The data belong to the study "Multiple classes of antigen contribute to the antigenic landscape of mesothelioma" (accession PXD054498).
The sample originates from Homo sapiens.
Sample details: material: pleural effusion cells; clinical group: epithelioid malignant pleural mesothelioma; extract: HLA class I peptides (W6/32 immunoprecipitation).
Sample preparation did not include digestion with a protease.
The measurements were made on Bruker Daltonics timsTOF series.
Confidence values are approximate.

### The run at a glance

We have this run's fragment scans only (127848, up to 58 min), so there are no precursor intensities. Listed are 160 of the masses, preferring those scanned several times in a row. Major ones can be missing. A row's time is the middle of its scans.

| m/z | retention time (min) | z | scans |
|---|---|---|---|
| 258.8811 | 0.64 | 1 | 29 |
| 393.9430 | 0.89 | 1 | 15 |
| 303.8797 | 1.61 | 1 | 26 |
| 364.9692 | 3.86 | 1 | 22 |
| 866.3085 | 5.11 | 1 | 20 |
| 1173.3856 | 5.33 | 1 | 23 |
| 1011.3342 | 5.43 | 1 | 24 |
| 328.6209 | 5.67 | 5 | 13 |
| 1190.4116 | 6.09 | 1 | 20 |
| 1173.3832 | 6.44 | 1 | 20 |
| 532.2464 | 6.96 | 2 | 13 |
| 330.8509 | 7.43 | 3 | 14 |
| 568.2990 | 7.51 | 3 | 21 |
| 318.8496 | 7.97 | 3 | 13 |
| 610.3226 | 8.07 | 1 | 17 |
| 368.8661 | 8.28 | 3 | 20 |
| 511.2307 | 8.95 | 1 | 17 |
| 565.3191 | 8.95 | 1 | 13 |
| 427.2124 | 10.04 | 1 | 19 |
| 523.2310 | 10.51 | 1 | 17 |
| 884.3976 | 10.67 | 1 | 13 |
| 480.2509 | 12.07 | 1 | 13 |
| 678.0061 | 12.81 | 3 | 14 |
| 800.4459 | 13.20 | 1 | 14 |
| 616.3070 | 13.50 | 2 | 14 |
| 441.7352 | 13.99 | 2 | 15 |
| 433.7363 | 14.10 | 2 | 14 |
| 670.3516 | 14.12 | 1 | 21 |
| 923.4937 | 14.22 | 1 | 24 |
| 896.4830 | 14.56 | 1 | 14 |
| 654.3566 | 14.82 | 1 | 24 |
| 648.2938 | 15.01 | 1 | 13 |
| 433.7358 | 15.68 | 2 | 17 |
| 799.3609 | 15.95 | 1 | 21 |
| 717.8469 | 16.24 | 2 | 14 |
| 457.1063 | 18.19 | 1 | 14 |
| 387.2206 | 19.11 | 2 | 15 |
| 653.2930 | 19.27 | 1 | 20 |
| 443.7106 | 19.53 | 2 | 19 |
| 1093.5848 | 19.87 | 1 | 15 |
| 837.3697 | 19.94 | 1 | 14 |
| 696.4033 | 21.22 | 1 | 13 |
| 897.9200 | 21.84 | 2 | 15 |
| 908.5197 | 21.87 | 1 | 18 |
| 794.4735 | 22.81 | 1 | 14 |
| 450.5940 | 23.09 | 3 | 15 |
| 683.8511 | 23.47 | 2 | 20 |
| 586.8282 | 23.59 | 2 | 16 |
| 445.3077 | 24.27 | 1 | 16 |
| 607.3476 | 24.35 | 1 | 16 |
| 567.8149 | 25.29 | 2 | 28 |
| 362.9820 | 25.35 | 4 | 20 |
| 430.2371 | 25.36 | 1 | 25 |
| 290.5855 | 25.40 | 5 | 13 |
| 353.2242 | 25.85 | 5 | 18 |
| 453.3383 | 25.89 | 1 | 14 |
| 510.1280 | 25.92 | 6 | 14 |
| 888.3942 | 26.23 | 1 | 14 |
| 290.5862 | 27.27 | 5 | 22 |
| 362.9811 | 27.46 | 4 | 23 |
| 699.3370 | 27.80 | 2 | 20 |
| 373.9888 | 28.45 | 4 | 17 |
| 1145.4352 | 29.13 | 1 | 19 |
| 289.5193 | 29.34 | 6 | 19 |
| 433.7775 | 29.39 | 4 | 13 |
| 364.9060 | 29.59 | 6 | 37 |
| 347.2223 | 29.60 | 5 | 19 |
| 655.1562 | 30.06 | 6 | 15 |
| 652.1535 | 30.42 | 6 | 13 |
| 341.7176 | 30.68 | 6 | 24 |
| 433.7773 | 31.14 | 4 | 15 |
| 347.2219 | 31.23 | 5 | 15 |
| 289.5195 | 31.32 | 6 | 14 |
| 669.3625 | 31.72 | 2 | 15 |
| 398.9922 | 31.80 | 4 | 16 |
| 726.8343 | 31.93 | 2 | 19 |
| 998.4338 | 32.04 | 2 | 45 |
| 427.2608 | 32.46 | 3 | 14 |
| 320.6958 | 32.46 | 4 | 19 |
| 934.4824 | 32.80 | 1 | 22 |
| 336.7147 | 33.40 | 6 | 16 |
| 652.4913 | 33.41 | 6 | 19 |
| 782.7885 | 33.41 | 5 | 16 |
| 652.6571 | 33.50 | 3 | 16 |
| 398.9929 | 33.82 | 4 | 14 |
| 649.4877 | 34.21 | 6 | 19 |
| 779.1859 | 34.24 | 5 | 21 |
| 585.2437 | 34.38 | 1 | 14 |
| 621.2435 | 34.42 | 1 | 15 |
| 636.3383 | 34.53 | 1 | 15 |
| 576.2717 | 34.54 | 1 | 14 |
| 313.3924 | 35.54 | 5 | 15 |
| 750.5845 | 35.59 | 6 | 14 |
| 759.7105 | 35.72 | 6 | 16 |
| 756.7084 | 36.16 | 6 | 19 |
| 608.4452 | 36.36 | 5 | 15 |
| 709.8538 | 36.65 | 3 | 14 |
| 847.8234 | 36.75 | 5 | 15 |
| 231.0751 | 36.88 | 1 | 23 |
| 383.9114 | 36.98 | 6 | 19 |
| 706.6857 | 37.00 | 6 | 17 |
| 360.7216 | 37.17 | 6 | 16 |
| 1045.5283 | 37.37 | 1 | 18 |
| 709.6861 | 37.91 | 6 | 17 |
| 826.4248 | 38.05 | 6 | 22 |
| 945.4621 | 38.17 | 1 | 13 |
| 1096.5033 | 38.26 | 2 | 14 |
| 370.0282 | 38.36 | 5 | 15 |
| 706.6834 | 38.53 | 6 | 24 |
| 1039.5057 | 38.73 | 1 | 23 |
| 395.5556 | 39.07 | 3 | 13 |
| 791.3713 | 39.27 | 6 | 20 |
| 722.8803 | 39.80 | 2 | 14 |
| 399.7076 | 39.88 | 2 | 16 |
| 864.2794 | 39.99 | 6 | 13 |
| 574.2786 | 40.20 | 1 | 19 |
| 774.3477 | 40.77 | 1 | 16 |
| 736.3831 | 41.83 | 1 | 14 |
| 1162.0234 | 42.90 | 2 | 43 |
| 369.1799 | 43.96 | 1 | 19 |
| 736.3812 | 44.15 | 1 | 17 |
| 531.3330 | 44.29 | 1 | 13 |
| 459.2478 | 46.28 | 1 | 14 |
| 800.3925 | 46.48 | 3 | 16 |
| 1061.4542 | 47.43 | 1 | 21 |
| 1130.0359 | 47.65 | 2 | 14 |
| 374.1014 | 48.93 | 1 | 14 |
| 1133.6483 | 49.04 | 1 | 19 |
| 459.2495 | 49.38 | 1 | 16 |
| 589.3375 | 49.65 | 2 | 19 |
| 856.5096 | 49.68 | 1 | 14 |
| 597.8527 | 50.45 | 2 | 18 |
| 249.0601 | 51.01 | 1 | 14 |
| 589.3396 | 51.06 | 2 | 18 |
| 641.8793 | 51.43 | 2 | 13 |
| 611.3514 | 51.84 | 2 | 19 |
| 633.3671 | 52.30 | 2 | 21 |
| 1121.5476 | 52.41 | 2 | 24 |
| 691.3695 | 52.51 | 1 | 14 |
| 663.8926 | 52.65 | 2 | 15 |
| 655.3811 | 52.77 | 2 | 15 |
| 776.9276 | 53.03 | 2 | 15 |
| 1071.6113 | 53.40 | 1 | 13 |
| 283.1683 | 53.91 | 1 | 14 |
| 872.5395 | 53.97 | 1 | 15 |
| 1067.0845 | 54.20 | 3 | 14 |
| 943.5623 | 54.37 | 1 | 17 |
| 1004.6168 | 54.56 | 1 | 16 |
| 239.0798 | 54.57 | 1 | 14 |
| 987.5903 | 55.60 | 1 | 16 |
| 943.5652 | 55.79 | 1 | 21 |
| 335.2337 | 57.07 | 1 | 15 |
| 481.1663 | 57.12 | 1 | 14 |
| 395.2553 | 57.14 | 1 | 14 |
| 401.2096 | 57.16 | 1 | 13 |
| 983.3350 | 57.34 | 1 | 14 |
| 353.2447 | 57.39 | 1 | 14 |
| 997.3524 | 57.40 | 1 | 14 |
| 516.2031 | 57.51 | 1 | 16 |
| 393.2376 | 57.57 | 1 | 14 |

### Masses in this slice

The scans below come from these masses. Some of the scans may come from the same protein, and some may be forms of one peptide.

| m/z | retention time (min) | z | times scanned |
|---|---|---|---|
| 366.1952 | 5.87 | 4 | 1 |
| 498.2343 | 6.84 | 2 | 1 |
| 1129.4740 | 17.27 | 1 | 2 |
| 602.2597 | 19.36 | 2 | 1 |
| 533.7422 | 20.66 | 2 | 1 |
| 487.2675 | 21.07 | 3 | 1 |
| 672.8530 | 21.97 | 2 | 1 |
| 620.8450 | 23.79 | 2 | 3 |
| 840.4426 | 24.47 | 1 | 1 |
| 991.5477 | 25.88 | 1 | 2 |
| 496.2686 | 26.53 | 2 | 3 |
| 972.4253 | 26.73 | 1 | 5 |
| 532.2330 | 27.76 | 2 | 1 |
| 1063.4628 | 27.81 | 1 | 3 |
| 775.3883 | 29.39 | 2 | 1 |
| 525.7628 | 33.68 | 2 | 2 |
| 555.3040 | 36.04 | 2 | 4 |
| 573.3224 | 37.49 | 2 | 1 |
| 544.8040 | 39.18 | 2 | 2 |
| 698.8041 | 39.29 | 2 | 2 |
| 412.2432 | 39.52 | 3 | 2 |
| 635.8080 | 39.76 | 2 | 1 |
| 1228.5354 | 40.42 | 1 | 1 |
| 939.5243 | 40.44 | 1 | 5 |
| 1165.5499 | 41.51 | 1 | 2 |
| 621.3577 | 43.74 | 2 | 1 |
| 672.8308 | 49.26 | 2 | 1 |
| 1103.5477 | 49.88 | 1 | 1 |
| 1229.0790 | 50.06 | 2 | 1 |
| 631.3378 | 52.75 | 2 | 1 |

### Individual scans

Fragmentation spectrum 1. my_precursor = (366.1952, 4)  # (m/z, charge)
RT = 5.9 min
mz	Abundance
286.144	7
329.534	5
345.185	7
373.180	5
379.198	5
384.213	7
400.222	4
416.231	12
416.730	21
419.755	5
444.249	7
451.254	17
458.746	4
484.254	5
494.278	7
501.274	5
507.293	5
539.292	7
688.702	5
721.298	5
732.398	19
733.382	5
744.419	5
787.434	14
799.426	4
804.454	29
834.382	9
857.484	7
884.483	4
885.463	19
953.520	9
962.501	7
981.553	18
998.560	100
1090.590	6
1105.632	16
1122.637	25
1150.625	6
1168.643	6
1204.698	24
Candidates, best first: unidentified

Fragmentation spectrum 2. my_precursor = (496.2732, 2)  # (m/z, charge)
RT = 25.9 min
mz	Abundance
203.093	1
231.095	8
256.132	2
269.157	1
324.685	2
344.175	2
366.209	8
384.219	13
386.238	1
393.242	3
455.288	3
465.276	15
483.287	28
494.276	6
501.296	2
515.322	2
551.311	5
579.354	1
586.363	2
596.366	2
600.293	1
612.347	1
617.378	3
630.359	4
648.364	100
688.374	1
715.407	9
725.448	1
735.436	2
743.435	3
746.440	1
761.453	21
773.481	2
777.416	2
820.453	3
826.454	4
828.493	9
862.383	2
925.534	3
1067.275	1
Candidates, best first:
1. TEIPGTKVF (99%)
Protein: Thiopurine S-methyltransferase (TPMT, P51580)
Peak labels:
648.364	y6
483.287	internal PGTKV
761.453	y7
384.219	internal PGTK
231.095	b2
551.311	y5
826.454	b8
630.359	y6-H2O
393.242	y3
743.435	y7-H2O
324.685	y6^2
344.175	b3
386.238	internal GTKV

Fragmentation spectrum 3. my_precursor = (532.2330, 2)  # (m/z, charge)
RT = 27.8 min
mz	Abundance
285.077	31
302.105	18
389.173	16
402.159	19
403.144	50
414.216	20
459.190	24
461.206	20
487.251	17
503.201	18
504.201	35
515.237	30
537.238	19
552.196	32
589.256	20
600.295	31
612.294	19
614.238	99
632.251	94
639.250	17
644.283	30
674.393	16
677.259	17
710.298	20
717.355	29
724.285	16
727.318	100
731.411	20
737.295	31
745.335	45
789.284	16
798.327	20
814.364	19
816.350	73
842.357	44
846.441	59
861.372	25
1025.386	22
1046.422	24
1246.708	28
Candidates, best first:
1. TEGDTQLNW (99%)
Protein: Twisted gastrulation protein homolog 1 (TWSG1, Q9GZX9)
Peak labels:
727.318	b7-H2O
614.238	b6-H2O
632.251	b6
816.350	y7-NH3
403.144	b4
745.335	b7
842.357	b8-NH3
504.201	b5
644.283	y5-NH3
414.216	y3-H2O
402.159	internal GDTQ
302.105	y2-NH3

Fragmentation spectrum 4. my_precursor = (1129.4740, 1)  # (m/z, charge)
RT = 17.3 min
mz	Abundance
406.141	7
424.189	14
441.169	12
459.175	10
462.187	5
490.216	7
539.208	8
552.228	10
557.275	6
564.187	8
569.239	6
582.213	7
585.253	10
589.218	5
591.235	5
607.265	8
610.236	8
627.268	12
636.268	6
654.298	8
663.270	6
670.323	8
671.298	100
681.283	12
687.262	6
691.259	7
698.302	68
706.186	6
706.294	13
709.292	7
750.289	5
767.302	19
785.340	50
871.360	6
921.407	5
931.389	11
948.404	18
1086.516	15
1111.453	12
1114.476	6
Candidates, best first:
1. SEQNPAASYY (98%)
Protein: F-BAR domain only protein 2 (FCHO2, Q0JRZ9)
Peak labels:
671.298	y6
698.302	b7
785.340	b8
948.404	b9
627.268	b6
681.283	b7-NH3
1111.453	precursor-H2O
931.389	b9-NH3
459.175	b4
610.236	b6-NH3
539.208	b5-NH3

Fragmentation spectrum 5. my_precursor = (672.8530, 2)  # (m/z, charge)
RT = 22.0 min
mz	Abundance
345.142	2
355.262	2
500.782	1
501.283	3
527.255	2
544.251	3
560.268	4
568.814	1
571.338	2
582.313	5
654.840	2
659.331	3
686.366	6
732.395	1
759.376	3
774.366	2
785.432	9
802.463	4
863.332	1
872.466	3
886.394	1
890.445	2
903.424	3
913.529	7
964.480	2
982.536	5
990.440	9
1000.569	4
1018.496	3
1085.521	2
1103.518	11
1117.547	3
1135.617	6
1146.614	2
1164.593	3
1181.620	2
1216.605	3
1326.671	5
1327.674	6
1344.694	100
Candidates, best first:
1. KLLSEDVKSYY (99%)
Protein: Tyrosine-protein phosphatase non-receptor type 2 (PTPN2, P17706)
Peak labels:
1344.694	precursor
1103.518	y9
990.440	y8
785.432	b7
913.529	b8
686.366	b6
582.313	b10^2
982.536	b9-H2O
560.268	y4
1000.569	b9
1216.605	y10
659.331	y5
345.142	y2
1146.614	b10-NH3
774.366	y6
1085.521	y9-H2O
571.338	b5
355.262	b3
886.394	y7-NH3
500.782	b9^2

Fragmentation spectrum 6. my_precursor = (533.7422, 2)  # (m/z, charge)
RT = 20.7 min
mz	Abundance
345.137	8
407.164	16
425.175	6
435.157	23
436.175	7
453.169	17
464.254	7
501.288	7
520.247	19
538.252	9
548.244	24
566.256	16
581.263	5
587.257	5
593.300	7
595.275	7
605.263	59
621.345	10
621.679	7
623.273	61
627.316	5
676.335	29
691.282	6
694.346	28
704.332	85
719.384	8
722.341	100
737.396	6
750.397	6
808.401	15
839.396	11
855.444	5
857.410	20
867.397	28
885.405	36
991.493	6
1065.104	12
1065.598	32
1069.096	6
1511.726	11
Candidates, best first:
1. EEGHIGVYY (99%)
Protein: Erlin-2 (ERLIN2, O94905)
Peak labels:
722.341	b7
704.332	b7-H2O
623.273	b6
605.263	b6-H2O
885.405	b8
867.397	b8-H2O
694.346	a7
548.244	b5-H2O
435.157	b4-H2O
857.410	a8
453.169	b4
566.256	b5
808.401	y7
538.252	a5
345.137	y2
595.275	a6
425.175	a4

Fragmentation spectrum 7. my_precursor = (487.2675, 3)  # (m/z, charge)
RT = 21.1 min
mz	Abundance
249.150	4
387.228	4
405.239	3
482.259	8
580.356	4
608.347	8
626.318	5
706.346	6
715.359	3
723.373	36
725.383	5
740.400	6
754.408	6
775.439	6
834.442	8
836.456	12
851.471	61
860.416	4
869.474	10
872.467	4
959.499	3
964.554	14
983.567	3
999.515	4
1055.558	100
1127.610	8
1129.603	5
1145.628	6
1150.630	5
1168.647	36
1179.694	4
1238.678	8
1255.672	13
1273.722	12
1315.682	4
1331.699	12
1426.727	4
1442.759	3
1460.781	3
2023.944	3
Candidates, best first:
1. KYIPSRGPLDKW (99%)
Protein: Large ribosomal subunit protein uL16 (RPL10, P27635)
Peak labels:
1055.558	y9
1168.647	y10
1255.672	b11
1331.699	y11
1238.678	b11-NH3
608.347	internal PSRGPL
1127.610	b10
1150.630	y10-H2O
387.228	b3-H2O
405.239	b3
715.359	y6

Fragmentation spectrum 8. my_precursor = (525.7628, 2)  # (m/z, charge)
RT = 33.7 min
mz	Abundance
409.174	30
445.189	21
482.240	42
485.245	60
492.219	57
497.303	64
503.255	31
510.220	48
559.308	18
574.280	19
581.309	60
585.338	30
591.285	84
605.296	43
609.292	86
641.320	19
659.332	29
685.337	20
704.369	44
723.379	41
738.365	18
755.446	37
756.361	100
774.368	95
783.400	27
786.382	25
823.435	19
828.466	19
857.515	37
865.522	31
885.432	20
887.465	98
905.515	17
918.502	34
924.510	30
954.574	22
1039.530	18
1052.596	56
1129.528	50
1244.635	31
Candidates, best first:
1. YLDGVHTVF (99%)
Protein: Peptidyl-prolyl cis-trans isomerase-like 4 (PPIL4, Q8WUA2)
Peak labels:
756.361	y7-H2O
887.465	y8
774.368	y7
485.245	y4-H2O
503.255	y4
409.174	internal DGVH
659.332	y6
786.382	b7
685.337	b6
885.432	b8
641.320	y6-H2O

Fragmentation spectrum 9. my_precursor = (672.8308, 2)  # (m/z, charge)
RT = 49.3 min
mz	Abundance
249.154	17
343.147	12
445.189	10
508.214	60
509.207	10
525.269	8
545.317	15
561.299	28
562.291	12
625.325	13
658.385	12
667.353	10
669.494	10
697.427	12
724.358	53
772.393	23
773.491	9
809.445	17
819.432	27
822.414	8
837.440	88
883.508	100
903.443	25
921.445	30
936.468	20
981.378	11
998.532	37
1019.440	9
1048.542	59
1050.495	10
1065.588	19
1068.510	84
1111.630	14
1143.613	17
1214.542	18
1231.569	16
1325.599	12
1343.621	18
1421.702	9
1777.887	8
Candidates, best first:
1. IYFGKDIPNMF (99%)
Protein: Erlin-2 (ERLIN2, O94905)
Peak labels:
837.440	b7
1068.510	y9
508.214	y4
1048.542	b9
724.358	b6
921.445	y8
819.432	b7-H2O
903.443	y8-H2O
1214.542	y10-NH3
249.154	a2
809.445	a7
1231.569	y10
1050.495	y9-H2O

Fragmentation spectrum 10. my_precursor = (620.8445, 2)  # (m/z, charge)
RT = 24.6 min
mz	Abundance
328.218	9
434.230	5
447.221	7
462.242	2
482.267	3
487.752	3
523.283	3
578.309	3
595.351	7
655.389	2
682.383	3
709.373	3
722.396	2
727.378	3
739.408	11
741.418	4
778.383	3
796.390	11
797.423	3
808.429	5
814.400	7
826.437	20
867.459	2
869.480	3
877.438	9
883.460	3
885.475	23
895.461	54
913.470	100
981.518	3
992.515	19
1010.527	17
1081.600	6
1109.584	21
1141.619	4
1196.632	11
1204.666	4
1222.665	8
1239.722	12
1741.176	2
Candidates, best first:
1. VPRELSGSSPVL (99%)
Protein: Lysosomal alpha-glucosidase (GAA, P10253)
Peak labels:
913.470	b9
895.461	b9-H2O
885.475	a9
1109.584	b11
826.437	b8
992.515	b10-H2O
1010.527	b10
739.408	b7
328.218	y3
595.351	b5
1081.600	a11
808.429	b8-H2O
1141.619	y11
741.418	y8-H2O
682.383	b6
482.267	b4

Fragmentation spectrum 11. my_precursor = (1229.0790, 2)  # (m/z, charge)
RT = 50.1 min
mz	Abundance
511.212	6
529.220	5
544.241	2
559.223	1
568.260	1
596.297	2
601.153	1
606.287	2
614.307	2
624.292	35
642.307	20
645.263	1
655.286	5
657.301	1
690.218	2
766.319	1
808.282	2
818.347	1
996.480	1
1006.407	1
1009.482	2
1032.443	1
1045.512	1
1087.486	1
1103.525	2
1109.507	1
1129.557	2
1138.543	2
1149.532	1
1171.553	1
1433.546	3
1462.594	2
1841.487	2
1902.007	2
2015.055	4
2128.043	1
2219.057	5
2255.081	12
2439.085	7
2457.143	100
Candidates, best first:
1. DSPQTIPTYTDALHVYSTVEGY (90%)
Protein: Caspase-14 (CASP14, P31944), a common contaminant
Peak labels:
2457.143	precursor
624.292	b6-H2O
642.307	b6
2255.081	y20
511.212	b5-H2O
529.220	b5
655.286	y6
2219.057	b20
1129.557	b21-H2O^2
1138.543	b21^2
614.307	a6
1149.532	y10-H2O
1087.486	b10-NH3
1171.553	y21^2
818.347	y7
568.260	y5
1045.512	b19^2

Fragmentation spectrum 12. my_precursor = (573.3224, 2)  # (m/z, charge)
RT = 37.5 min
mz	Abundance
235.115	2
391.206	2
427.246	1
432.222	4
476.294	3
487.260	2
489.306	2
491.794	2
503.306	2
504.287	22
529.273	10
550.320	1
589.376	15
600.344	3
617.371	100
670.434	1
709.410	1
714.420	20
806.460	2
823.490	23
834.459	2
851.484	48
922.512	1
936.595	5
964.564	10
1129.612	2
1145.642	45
Candidates, best first:
1. RYALLPHLY (99%)
Protein: Lysosomal alpha-glucosidase (GAA, P10253)
Peak labels:
617.371	b5
851.484	b7
1145.642	precursor
823.490	a7
504.287	b4
714.420	b6
589.376	a5
529.273	y4
964.564	b8
432.222	y3
600.344	b5-NH3
476.294	a4
391.206	b3
487.260	b4-NH3
235.115	internal PH
834.459	b7-NH3

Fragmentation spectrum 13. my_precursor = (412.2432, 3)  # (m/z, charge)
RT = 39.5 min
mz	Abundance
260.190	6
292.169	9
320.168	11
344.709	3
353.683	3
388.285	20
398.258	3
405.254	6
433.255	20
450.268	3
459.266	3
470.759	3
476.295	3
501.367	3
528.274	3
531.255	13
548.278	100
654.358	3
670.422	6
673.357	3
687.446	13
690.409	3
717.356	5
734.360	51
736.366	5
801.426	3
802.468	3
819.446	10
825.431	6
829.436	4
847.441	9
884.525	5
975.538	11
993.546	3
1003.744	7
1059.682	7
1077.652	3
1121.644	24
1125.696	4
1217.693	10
Candidates, best first:
1. RYLDWIKKI (99%)
Protein: Kallikrein-8 (KLK8, O60259)
Peak labels:
548.278	b4
734.360	b5
388.285	y3
433.255	b3
687.446	y5
531.255	b4-NH3
975.538	b7
320.168	b2
819.446	a6
847.441	b6
292.169	a2
260.190	y2
405.254	a3
670.422	y5-NH3
829.436	b6-H2O
802.468	y6
528.274	internal LDWI
501.367	y4

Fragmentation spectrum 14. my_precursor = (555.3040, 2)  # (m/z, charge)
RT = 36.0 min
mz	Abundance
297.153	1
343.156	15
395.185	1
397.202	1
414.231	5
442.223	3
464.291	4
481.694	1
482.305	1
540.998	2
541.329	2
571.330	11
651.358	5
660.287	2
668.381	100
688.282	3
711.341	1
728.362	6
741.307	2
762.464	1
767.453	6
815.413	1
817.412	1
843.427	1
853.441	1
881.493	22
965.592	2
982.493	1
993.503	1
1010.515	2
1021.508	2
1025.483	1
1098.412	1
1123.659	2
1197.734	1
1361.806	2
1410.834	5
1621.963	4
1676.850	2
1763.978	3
Candidates, best first:
1. VENVPPLRW (99%)
Protein: Tumor necrosis factor receptor superfamily member 1A (TNFRSF1A, P19438)
Peak labels:
668.381	y5
881.493	y7
343.156	b3
571.330	y4
767.453	y6
414.231	a4
651.358	y5-NH3
464.291	internal PPLR
442.223	b4
1010.515	y8
993.503	y8-NH3

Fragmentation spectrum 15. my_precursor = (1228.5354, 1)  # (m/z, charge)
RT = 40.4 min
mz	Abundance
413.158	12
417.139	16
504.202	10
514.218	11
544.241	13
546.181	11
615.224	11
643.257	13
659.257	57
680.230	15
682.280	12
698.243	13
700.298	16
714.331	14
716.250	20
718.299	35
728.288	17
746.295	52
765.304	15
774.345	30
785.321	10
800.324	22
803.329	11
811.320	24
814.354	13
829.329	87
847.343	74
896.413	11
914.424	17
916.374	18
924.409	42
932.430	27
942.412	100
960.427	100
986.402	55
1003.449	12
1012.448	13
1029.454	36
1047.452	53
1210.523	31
Candidates, best first:
1. LEWDDSTLSY (99%)
Protein: Calsyntenin-1 (CLSTN1, O94985)
Peak labels:
942.412	b8-H2O
960.427	b8
829.329	b7-H2O
847.343	b7
659.257	b5
986.402	y8
1047.452	b9
746.295	b6
1029.454	b9-H2O
718.299	a6
1210.523	precursor-H2O
932.430	a8
800.324	y7
728.288	b6-H2O
417.139	internal WDD
544.241	b4
546.181	internal EWDD

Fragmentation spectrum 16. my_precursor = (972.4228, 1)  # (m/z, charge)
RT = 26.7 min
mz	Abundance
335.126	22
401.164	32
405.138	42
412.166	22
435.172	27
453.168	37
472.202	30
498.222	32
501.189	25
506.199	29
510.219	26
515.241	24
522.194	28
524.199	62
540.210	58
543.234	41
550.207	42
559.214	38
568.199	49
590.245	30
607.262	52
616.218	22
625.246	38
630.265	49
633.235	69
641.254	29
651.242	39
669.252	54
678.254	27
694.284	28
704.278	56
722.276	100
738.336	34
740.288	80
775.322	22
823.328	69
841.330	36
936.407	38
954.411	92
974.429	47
Candidates, best first:
1. SEMGYTATL (99%)
Protein: Lysosomal alpha-glucosidase (GAA, P10253)
Peak labels:
722.276	b7-H2O
954.411	precursor-H2O
740.288	b7
823.328	b8-H2O
540.210	a5
669.252	b6
568.199	b5
405.138	b4
651.242	b6-H2O
453.168	internal MGYT
841.330	b8
738.336	y7-H2O
641.254	a6

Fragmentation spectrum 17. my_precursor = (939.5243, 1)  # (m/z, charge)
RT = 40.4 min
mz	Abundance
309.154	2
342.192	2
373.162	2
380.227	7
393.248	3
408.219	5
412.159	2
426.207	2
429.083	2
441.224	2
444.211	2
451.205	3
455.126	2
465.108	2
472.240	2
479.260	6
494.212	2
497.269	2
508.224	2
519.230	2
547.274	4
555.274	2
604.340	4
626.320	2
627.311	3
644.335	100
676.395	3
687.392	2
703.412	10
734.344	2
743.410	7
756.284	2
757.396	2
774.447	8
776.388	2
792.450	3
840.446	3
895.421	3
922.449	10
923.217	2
Candidates, best first:
1. VPVPPNVAF (99%)
Protein: Rho guanine nucleotide exchange factor 1 (ARHGEF1, Q92888)
Peak labels:
644.335	y6
703.412	b7
774.447	b8
743.410	y7
479.260	internal PPNVA
408.219	internal VPPN
604.340	b6
547.274	y5
393.248	b4
840.446	y8
627.311	y6-NH3
309.154	internal PPN

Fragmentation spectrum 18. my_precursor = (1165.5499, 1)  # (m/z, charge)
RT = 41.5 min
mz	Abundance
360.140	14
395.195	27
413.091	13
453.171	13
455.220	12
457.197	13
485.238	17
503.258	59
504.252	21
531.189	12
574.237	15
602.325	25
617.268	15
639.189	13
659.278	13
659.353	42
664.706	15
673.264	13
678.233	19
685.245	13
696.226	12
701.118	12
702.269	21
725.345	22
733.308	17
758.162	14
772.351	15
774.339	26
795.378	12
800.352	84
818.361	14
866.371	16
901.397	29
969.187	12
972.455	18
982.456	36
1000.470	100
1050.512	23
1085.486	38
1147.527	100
Relative to scan 8, the neutral mass is about 115.03 Da heavier. Shared peaks include that scan's y4. Shifted by that mass: that scan's b6 to 800.352 (b7 here), b7 to 901.397 (b8 here), b8 to 1000.470 (b9 here).
Candidates, best first:
1. DYLDGVHTVF (99%)
Protein: Peptidyl-prolyl cis-trans isomerase-like 4 (PPIL4, Q8WUA2)
Peak labels:
1000.470	b9
1147.527	precursor-H2O
800.352	b7
503.258	y4
659.353	y6
982.456	b9-H2O
901.397	b8
395.195	internal GVHT
602.325	y5
1050.512	y9
772.351	a7

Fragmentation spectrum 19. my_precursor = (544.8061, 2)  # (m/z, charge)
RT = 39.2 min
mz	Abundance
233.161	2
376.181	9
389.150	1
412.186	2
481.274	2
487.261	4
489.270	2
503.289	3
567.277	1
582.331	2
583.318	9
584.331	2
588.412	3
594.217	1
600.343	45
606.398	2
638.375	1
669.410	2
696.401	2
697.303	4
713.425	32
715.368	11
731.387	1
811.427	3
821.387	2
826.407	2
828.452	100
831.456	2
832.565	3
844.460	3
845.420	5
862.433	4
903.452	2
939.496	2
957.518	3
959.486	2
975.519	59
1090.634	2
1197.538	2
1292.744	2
Candidates, best first:
1. IFDLPRTNI (99%)
Protein: Thiopurine S-methyltransferase (TPMT, P51580)
Peak labels:
828.452	y7
975.519	y8
600.343	y5
713.425	y6
376.181	b3
583.318	y5-NH3
957.518	b8
811.427	y7-NH3
503.289	y4
582.331	y5-H2O
696.401	y6-NH3
233.161	a2
584.331	y5-NH3+i
489.270	b4
939.496	b8-H2O

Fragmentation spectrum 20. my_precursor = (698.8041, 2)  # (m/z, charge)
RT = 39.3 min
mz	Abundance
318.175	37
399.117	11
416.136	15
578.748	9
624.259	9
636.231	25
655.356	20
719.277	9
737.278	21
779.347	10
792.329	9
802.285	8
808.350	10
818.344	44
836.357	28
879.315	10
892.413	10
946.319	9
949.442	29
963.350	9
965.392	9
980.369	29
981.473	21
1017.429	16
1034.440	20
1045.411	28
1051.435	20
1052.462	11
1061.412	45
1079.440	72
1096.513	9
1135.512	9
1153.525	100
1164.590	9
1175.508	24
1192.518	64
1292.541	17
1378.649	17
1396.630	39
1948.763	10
Candidates, best first:
1. NEGDYYHTVLW (99%)
Protein: Prolyl 4-hydroxylase subunit alpha-2 (P4HA2, O15460)
Peak labels:
1153.525	y9
1079.440	b9
1192.518	b10
1061.412	b9-H2O
318.175	y2
980.369	b8
1175.508	b10-NH3
981.473	y7
1051.435	a9
655.356	y5
416.136	b4
399.117	b4-NH3
879.315	b7
1135.512	y9-H2O
1096.513	y8
963.350	b8-NH3

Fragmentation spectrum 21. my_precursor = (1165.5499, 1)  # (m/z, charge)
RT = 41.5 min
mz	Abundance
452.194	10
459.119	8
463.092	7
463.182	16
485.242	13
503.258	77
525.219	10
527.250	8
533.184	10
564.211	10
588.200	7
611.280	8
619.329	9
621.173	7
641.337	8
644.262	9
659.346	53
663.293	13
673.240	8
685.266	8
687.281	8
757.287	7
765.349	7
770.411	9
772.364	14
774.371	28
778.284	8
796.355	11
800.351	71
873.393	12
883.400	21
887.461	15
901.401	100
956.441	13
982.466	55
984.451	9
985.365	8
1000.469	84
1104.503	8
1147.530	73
The same precursor as scan 18 and at about the same time. Shared peaks include that scan's b7, b8, b9, y4 and y6.
Candidates, best first:
1. DYLDGVHTVF (99%)
Protein: Peptidyl-prolyl cis-trans isomerase-like 4 (PPIL4, Q8WUA2)
Peak labels:
901.401	b8
1000.469	b9
503.258	y4
1147.530	precursor-H2O
800.351	b7
659.346	y6
774.371	y7
887.461	y8
772.364	a7
485.242	y4-H2O
663.293	b6
873.393	a8
641.337	y6-H2O

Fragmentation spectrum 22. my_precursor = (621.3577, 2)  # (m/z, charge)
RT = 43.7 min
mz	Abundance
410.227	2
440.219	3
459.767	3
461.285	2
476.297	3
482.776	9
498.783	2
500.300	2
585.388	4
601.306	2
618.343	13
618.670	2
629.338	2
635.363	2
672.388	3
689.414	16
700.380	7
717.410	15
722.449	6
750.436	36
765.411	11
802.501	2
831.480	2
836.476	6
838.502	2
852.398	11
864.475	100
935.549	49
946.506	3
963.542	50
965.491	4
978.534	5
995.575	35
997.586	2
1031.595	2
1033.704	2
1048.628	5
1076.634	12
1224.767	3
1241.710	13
Candidates, best first:
1. VFPRLHNVLF (99%)
Protein: Unhealthy ribosome biogenesis protein 2 homolog (URB2, Q14146)
Peak labels:
864.475	b7
963.542	b8
935.549	a8
750.436	b6
995.575	y8
717.410	internal PRLHNV
618.343	internal PRLHN
1241.710	precursor
1076.634	b9
836.476	a7
722.449	a6
978.534	y8-NH3
1048.628	a9
946.506	b8-NH3
500.300	b4
629.338	y5

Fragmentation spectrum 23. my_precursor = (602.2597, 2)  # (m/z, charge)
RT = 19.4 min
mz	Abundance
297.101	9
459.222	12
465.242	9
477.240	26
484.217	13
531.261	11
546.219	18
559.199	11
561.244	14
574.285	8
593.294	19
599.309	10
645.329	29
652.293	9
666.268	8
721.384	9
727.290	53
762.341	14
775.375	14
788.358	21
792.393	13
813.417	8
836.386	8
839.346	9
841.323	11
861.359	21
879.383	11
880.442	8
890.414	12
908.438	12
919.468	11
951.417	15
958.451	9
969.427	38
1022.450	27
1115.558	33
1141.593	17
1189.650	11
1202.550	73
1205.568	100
Candidates, best first:
1. AYKNPAFDDY (99%)
Protein: Leucine-rich repeat neuronal protein 4 (LRRN4, Q8WUT4)
Peak labels:
727.290	y6
969.427	y8
645.329	b6
1022.450	b9
477.240	b4
546.219	internal PAFDD
951.417	y8-H2O
775.375	b7-NH3
792.393	b7
890.414	b8-NH3
459.222	b4-H2O
559.199	y4
841.323	y7
297.101	y2
574.285	b5

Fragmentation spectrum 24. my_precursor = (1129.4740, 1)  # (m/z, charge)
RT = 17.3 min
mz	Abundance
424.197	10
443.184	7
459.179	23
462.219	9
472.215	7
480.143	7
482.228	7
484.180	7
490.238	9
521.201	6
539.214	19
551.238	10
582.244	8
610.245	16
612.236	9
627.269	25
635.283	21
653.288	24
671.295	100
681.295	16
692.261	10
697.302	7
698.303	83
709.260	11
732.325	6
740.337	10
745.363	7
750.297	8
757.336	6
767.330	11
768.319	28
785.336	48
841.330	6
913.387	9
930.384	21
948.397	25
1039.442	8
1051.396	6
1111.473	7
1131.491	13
Same precursor as scan 4 and at about the same time. The peaks in common include that scan's b4, b6, b7, b8, b9 and y6.
Candidates, best first:
1. SEQNPAASYY (98%)
Protein: F-BAR domain only protein 2 (FCHO2, Q0JRZ9)
Peak labels:
671.295	y6
698.303	b7
785.336	b8
627.269	b6
948.397	b9
653.288	y6-H2O
459.179	b4
930.384	b9-H2O
610.245	b6-NH3
767.330	b8-H2O
913.387	y8
757.336	a8

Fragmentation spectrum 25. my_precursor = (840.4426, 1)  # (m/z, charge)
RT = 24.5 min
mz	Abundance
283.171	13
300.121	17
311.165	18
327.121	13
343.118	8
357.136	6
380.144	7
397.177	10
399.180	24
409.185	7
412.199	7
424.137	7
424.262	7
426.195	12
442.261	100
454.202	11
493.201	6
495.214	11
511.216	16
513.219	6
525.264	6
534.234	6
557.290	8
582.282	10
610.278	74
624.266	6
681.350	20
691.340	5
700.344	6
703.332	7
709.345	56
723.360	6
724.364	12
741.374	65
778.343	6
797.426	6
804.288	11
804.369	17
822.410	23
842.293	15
Candidates, best first:
1. VPSDPGGVL (99%)
Protein: Tyrosine-protein phosphatase non-receptor type 11 (PTPN11, Q06124)
Peak labels:
442.261	y5
610.278	b7
741.374	y8
709.345	b8
399.180	b4
681.350	a8
311.165	internal PGGV
300.121	internal PSD
511.216	internal PSDPGG
582.282	a7
557.290	y6
357.136	internal SDPG
723.360	y8-H2O
691.340	b8-H2O

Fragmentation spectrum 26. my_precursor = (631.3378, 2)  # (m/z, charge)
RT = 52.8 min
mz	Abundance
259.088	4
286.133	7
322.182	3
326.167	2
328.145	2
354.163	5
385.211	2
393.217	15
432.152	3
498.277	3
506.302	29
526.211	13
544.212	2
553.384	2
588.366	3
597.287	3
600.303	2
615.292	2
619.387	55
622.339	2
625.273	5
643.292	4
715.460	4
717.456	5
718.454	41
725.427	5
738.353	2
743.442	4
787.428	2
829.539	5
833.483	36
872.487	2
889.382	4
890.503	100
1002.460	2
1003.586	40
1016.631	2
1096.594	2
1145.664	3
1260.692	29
Candidates, best first:
1. EEIGDVLLARF (99%)
Protein: Rho guanine nucleotide exchange factor 1 (ARHGEF1, Q92888)
Peak labels:
890.503	y8
619.387	y5
718.454	y6
1003.586	y9
833.483	y7
506.302	y4
393.217	y3
526.211	b5-H2O
286.133	internal IGD
354.163	b3-H2O
625.273	b6-H2O
643.292	b6
259.088	b2
322.182	y2
544.212	b5
622.339	precursor-H2O^2
385.211	internal IGDV
1096.594	b10
615.292	a6
738.353	b7-H2O
872.487	y8-H2O

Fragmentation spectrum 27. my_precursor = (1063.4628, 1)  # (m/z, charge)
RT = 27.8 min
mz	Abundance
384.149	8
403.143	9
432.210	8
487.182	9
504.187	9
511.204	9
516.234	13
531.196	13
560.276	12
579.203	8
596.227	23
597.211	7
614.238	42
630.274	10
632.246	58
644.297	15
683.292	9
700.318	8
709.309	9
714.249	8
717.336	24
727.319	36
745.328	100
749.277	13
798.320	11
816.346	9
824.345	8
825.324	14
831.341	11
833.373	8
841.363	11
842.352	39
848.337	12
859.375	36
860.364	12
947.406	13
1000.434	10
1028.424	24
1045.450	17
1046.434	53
The same neutral mass as scan 3, in a different charge state and at about the same time. The peaks in common include scan 3's b4, b6 and b7.
Candidates, best first:
1. TEGDTQLNW (99%)
Protein: Twisted gastrulation protein homolog 1 (TWSG1, Q9GZX9)
Peak labels:
745.328	b7
632.246	b6
1046.434	precursor-NH3
614.238	b6-H2O
842.352	b8-NH3
727.319	b7-H2O
859.375	b8
717.336	a7
1045.450	precursor-H2O
644.297	y5-NH3
560.276	y4
860.364	b8+i
841.363	b8-H2O
504.187	b5
816.346	y7-NH3
403.143	b4
833.373	y7

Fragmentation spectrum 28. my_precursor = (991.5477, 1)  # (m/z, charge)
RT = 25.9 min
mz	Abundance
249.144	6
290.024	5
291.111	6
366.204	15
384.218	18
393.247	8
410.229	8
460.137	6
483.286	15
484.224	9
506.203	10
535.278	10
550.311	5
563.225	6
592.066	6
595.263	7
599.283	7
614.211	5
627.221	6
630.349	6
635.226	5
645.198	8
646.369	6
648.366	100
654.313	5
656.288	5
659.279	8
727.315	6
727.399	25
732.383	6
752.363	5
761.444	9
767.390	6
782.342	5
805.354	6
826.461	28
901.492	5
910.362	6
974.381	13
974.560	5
Same neutral mass as scan 2, in a different charge state and at about the same time. The peaks in common include scan 2's b8, y3, y6 and y7.
Candidates, best first:
1. TEIPGTKVF (99%)
Protein: Thiopurine S-methyltransferase (TPMT, P51580)
Peak labels:
648.366	y6
826.461	b8
727.399	b7
384.218	internal PGTK
483.286	internal PGTKV
761.444	y7
393.247	y3
599.283	b6
630.349	y6-H2O

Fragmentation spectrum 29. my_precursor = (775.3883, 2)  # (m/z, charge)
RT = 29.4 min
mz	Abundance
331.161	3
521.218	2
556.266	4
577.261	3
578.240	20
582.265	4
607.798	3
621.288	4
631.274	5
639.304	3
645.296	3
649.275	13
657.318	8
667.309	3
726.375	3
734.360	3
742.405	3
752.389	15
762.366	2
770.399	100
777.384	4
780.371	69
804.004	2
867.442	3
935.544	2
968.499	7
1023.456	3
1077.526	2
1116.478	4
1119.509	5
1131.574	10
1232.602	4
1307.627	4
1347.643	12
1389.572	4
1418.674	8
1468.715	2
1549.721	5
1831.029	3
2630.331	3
Candidates, best first:
1. KDSPQTIPTYTDAL (99%)
Protein: Caspase-14 (CASP14, P31944), a common contaminant
Peak labels:
770.399	b7
780.371	y7
578.240	internal PTYTD
752.389	b7-H2O
649.275	internal PTYTDA
1347.643	b12
1131.574	b10
657.318	b6
1418.674	b13
968.499	b9
556.266	b5
582.265	y5
1232.602	b11
867.442	b8
639.304	b6-H2O
607.798	b11-H2O^2
742.405	a7
331.161	b3
762.366	y7-H2O

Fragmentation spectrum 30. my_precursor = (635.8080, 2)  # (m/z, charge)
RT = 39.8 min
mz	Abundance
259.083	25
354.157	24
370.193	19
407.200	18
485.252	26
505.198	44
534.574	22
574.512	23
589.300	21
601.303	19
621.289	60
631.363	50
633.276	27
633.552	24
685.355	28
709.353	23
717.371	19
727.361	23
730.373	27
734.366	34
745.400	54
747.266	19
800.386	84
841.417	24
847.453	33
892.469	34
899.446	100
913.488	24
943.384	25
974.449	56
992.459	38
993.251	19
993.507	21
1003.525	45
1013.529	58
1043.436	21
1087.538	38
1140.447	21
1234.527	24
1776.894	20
Candidates, best first:
1. EEIVDKYDLF (99%)
Protein: Calumenin (CALU, O43852)
Peak labels:
899.446	y7
800.386	y6
974.449	b8-H2O
992.459	b8
1087.538	b9-H2O
685.355	y5
354.157	b3-H2O

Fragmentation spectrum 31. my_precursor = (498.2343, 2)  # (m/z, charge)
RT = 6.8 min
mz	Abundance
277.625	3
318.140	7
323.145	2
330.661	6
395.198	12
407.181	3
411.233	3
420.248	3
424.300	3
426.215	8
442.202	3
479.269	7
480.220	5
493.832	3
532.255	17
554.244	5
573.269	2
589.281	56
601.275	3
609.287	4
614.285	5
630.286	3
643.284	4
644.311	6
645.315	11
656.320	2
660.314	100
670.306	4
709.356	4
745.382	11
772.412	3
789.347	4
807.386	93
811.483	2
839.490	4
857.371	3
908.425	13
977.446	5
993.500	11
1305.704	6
Candidates, best first:
1. STFAGHGRY (99%)
Protein: Lysosomal alpha-glucosidase (GAA, P10253)
Peak labels:
660.314	y6
807.386	y7
589.281	y5
532.255	y4
908.425	y8
395.198	y3
318.140	b3-H2O
330.661	y6^2
643.284	y6-NH3
407.181	b4
601.275	b6
323.145	internal AGHG
573.269	a6

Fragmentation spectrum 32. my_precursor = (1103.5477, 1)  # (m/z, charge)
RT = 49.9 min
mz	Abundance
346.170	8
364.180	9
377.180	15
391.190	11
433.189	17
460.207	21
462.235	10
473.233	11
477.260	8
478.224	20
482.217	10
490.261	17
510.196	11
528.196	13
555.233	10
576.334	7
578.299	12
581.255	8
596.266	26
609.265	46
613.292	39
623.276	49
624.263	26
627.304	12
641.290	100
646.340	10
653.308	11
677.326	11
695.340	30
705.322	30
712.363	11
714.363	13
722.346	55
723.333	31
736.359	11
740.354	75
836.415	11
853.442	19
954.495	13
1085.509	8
Candidates, best first:
1. SYINYVITM (90%)
Protein: Neurobeachin-like protein 1 (NBEAL1, Q6ZS30)
Peak labels:
641.290	b5
740.354	b6
722.346	b6-H2O
623.276	b5-H2O
613.292	a5
723.333	b6-NH3
624.263	b5-NH3
460.207	b4-H2O
478.224	b4
853.442	b7
490.261	internal INYV
377.180	internal NYV
954.495	b8
712.363	a6
391.190	internal YIN
836.415	b7-NH3
364.180	b3
1085.509	precursor-H2O
477.260	internal YVIT

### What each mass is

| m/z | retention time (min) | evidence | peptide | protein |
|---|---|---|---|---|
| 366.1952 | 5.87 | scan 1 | not assigned | - |
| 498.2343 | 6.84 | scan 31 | STFAGHGRY | GAA |
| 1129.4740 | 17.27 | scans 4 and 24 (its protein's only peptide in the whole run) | SEQNPAASYY | FCHO2 (rests on one peptide) |
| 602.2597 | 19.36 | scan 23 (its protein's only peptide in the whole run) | AYKNPAFDDY | LRRN4 (rests on one peptide) |
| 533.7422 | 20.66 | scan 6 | EEGHIGVYY | ERLIN2 |
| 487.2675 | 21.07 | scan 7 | KYIPSRGPLDKW | RPL10 |
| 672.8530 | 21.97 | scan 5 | KLLSEDVKSYY | PTPN2 |
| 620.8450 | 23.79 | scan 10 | VPRELSGSSPVL | GAA |
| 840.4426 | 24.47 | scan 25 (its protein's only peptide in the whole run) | VPSDPGGVL | PTPN11 (rests on one peptide) |
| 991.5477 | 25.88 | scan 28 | TEIPGTKVF | TPMT |
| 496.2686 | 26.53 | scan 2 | TEIPGTKVF | TPMT |
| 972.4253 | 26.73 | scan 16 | SEMGYTATL | GAA |
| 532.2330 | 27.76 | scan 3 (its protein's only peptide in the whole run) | TEGDTQLNW | TWSG1 (rests on one peptide) |
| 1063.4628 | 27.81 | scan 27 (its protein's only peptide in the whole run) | TEGDTQLNW | TWSG1 (rests on one peptide) |
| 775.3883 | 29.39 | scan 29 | KDSPQTIPTYTDAL | CASP14, a contaminant |
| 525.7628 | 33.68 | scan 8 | YLDGVHTVF | PPIL4 |
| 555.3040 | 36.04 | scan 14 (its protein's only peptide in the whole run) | VENVPPLRW | TNFRSF1A (rests on one peptide) |
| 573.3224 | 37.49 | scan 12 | RYALLPHLY | GAA |
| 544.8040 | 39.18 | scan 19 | IFDLPRTNI | TPMT |
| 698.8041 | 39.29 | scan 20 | NEGDYYHTVLW | P4HA2 |
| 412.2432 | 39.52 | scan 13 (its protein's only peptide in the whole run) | RYLDWIKKI | KLK8 (rests on one peptide) |
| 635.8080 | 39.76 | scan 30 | EEIVDKYDLF | CALU |
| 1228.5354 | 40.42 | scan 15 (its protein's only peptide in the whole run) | LEWDDSTLSY | CLSTN1 (rests on one peptide) |
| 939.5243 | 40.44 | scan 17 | VPVPPNVAF | ARHGEF1 |
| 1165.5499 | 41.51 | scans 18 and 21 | DYLDGVHTVF | PPIL4 |
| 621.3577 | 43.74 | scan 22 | VFPRLHNVLF | URB2 |
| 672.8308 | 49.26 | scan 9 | IYFGKDIPNMF | ERLIN2 |
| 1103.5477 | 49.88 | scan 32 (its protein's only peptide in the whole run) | SYINYVITM | NBEAL1 (rests on one peptide) |
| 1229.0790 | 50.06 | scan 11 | DSPQTIPTYTDALHVYSTVEGY | CASP14, a contaminant |
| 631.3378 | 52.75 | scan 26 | EEIGDVLLARF | ARHGEF1 |

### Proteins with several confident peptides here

- Scans 2, 19 and 28: 2 peptides of Thiopurine S-methyltransferase (TPMT, P51580). These scans cover residues 113-121 and 135-143 of its 245 residues.
- Scans 6 and 9: 2 peptides of Erlin-2 (ERLIN2, O94905). These scans cover residues 27-35 and 295-305 of its 339 residues.
- Scans 8, 18 and 21: 2 peptides of Peptidyl-prolyl cis-trans isomerase-like 4 (PPIL4, Q8WUA2). These scans cover residues 117-126 of its 492 residues.
- Scans 10, 12, 16 and 31: 4 peptides of Lysosomal alpha-glucosidase (GAA, P10253). These scans cover residues 38-49, 144-152, 601-609 and 702-710 of its 952 residues.
- Scans 11 and 29: 2 peptides of Caspase-14 (CASP14, P31944), a common contaminant. These scans cover residues 153-175 of its 242 residues.
- Scans 17 and 26: 2 peptides of Rho guanine nucleotide exchange factor 1 (ARHGEF1, Q92888). These scans cover residues 112-120 and 490-500 of its 912 residues.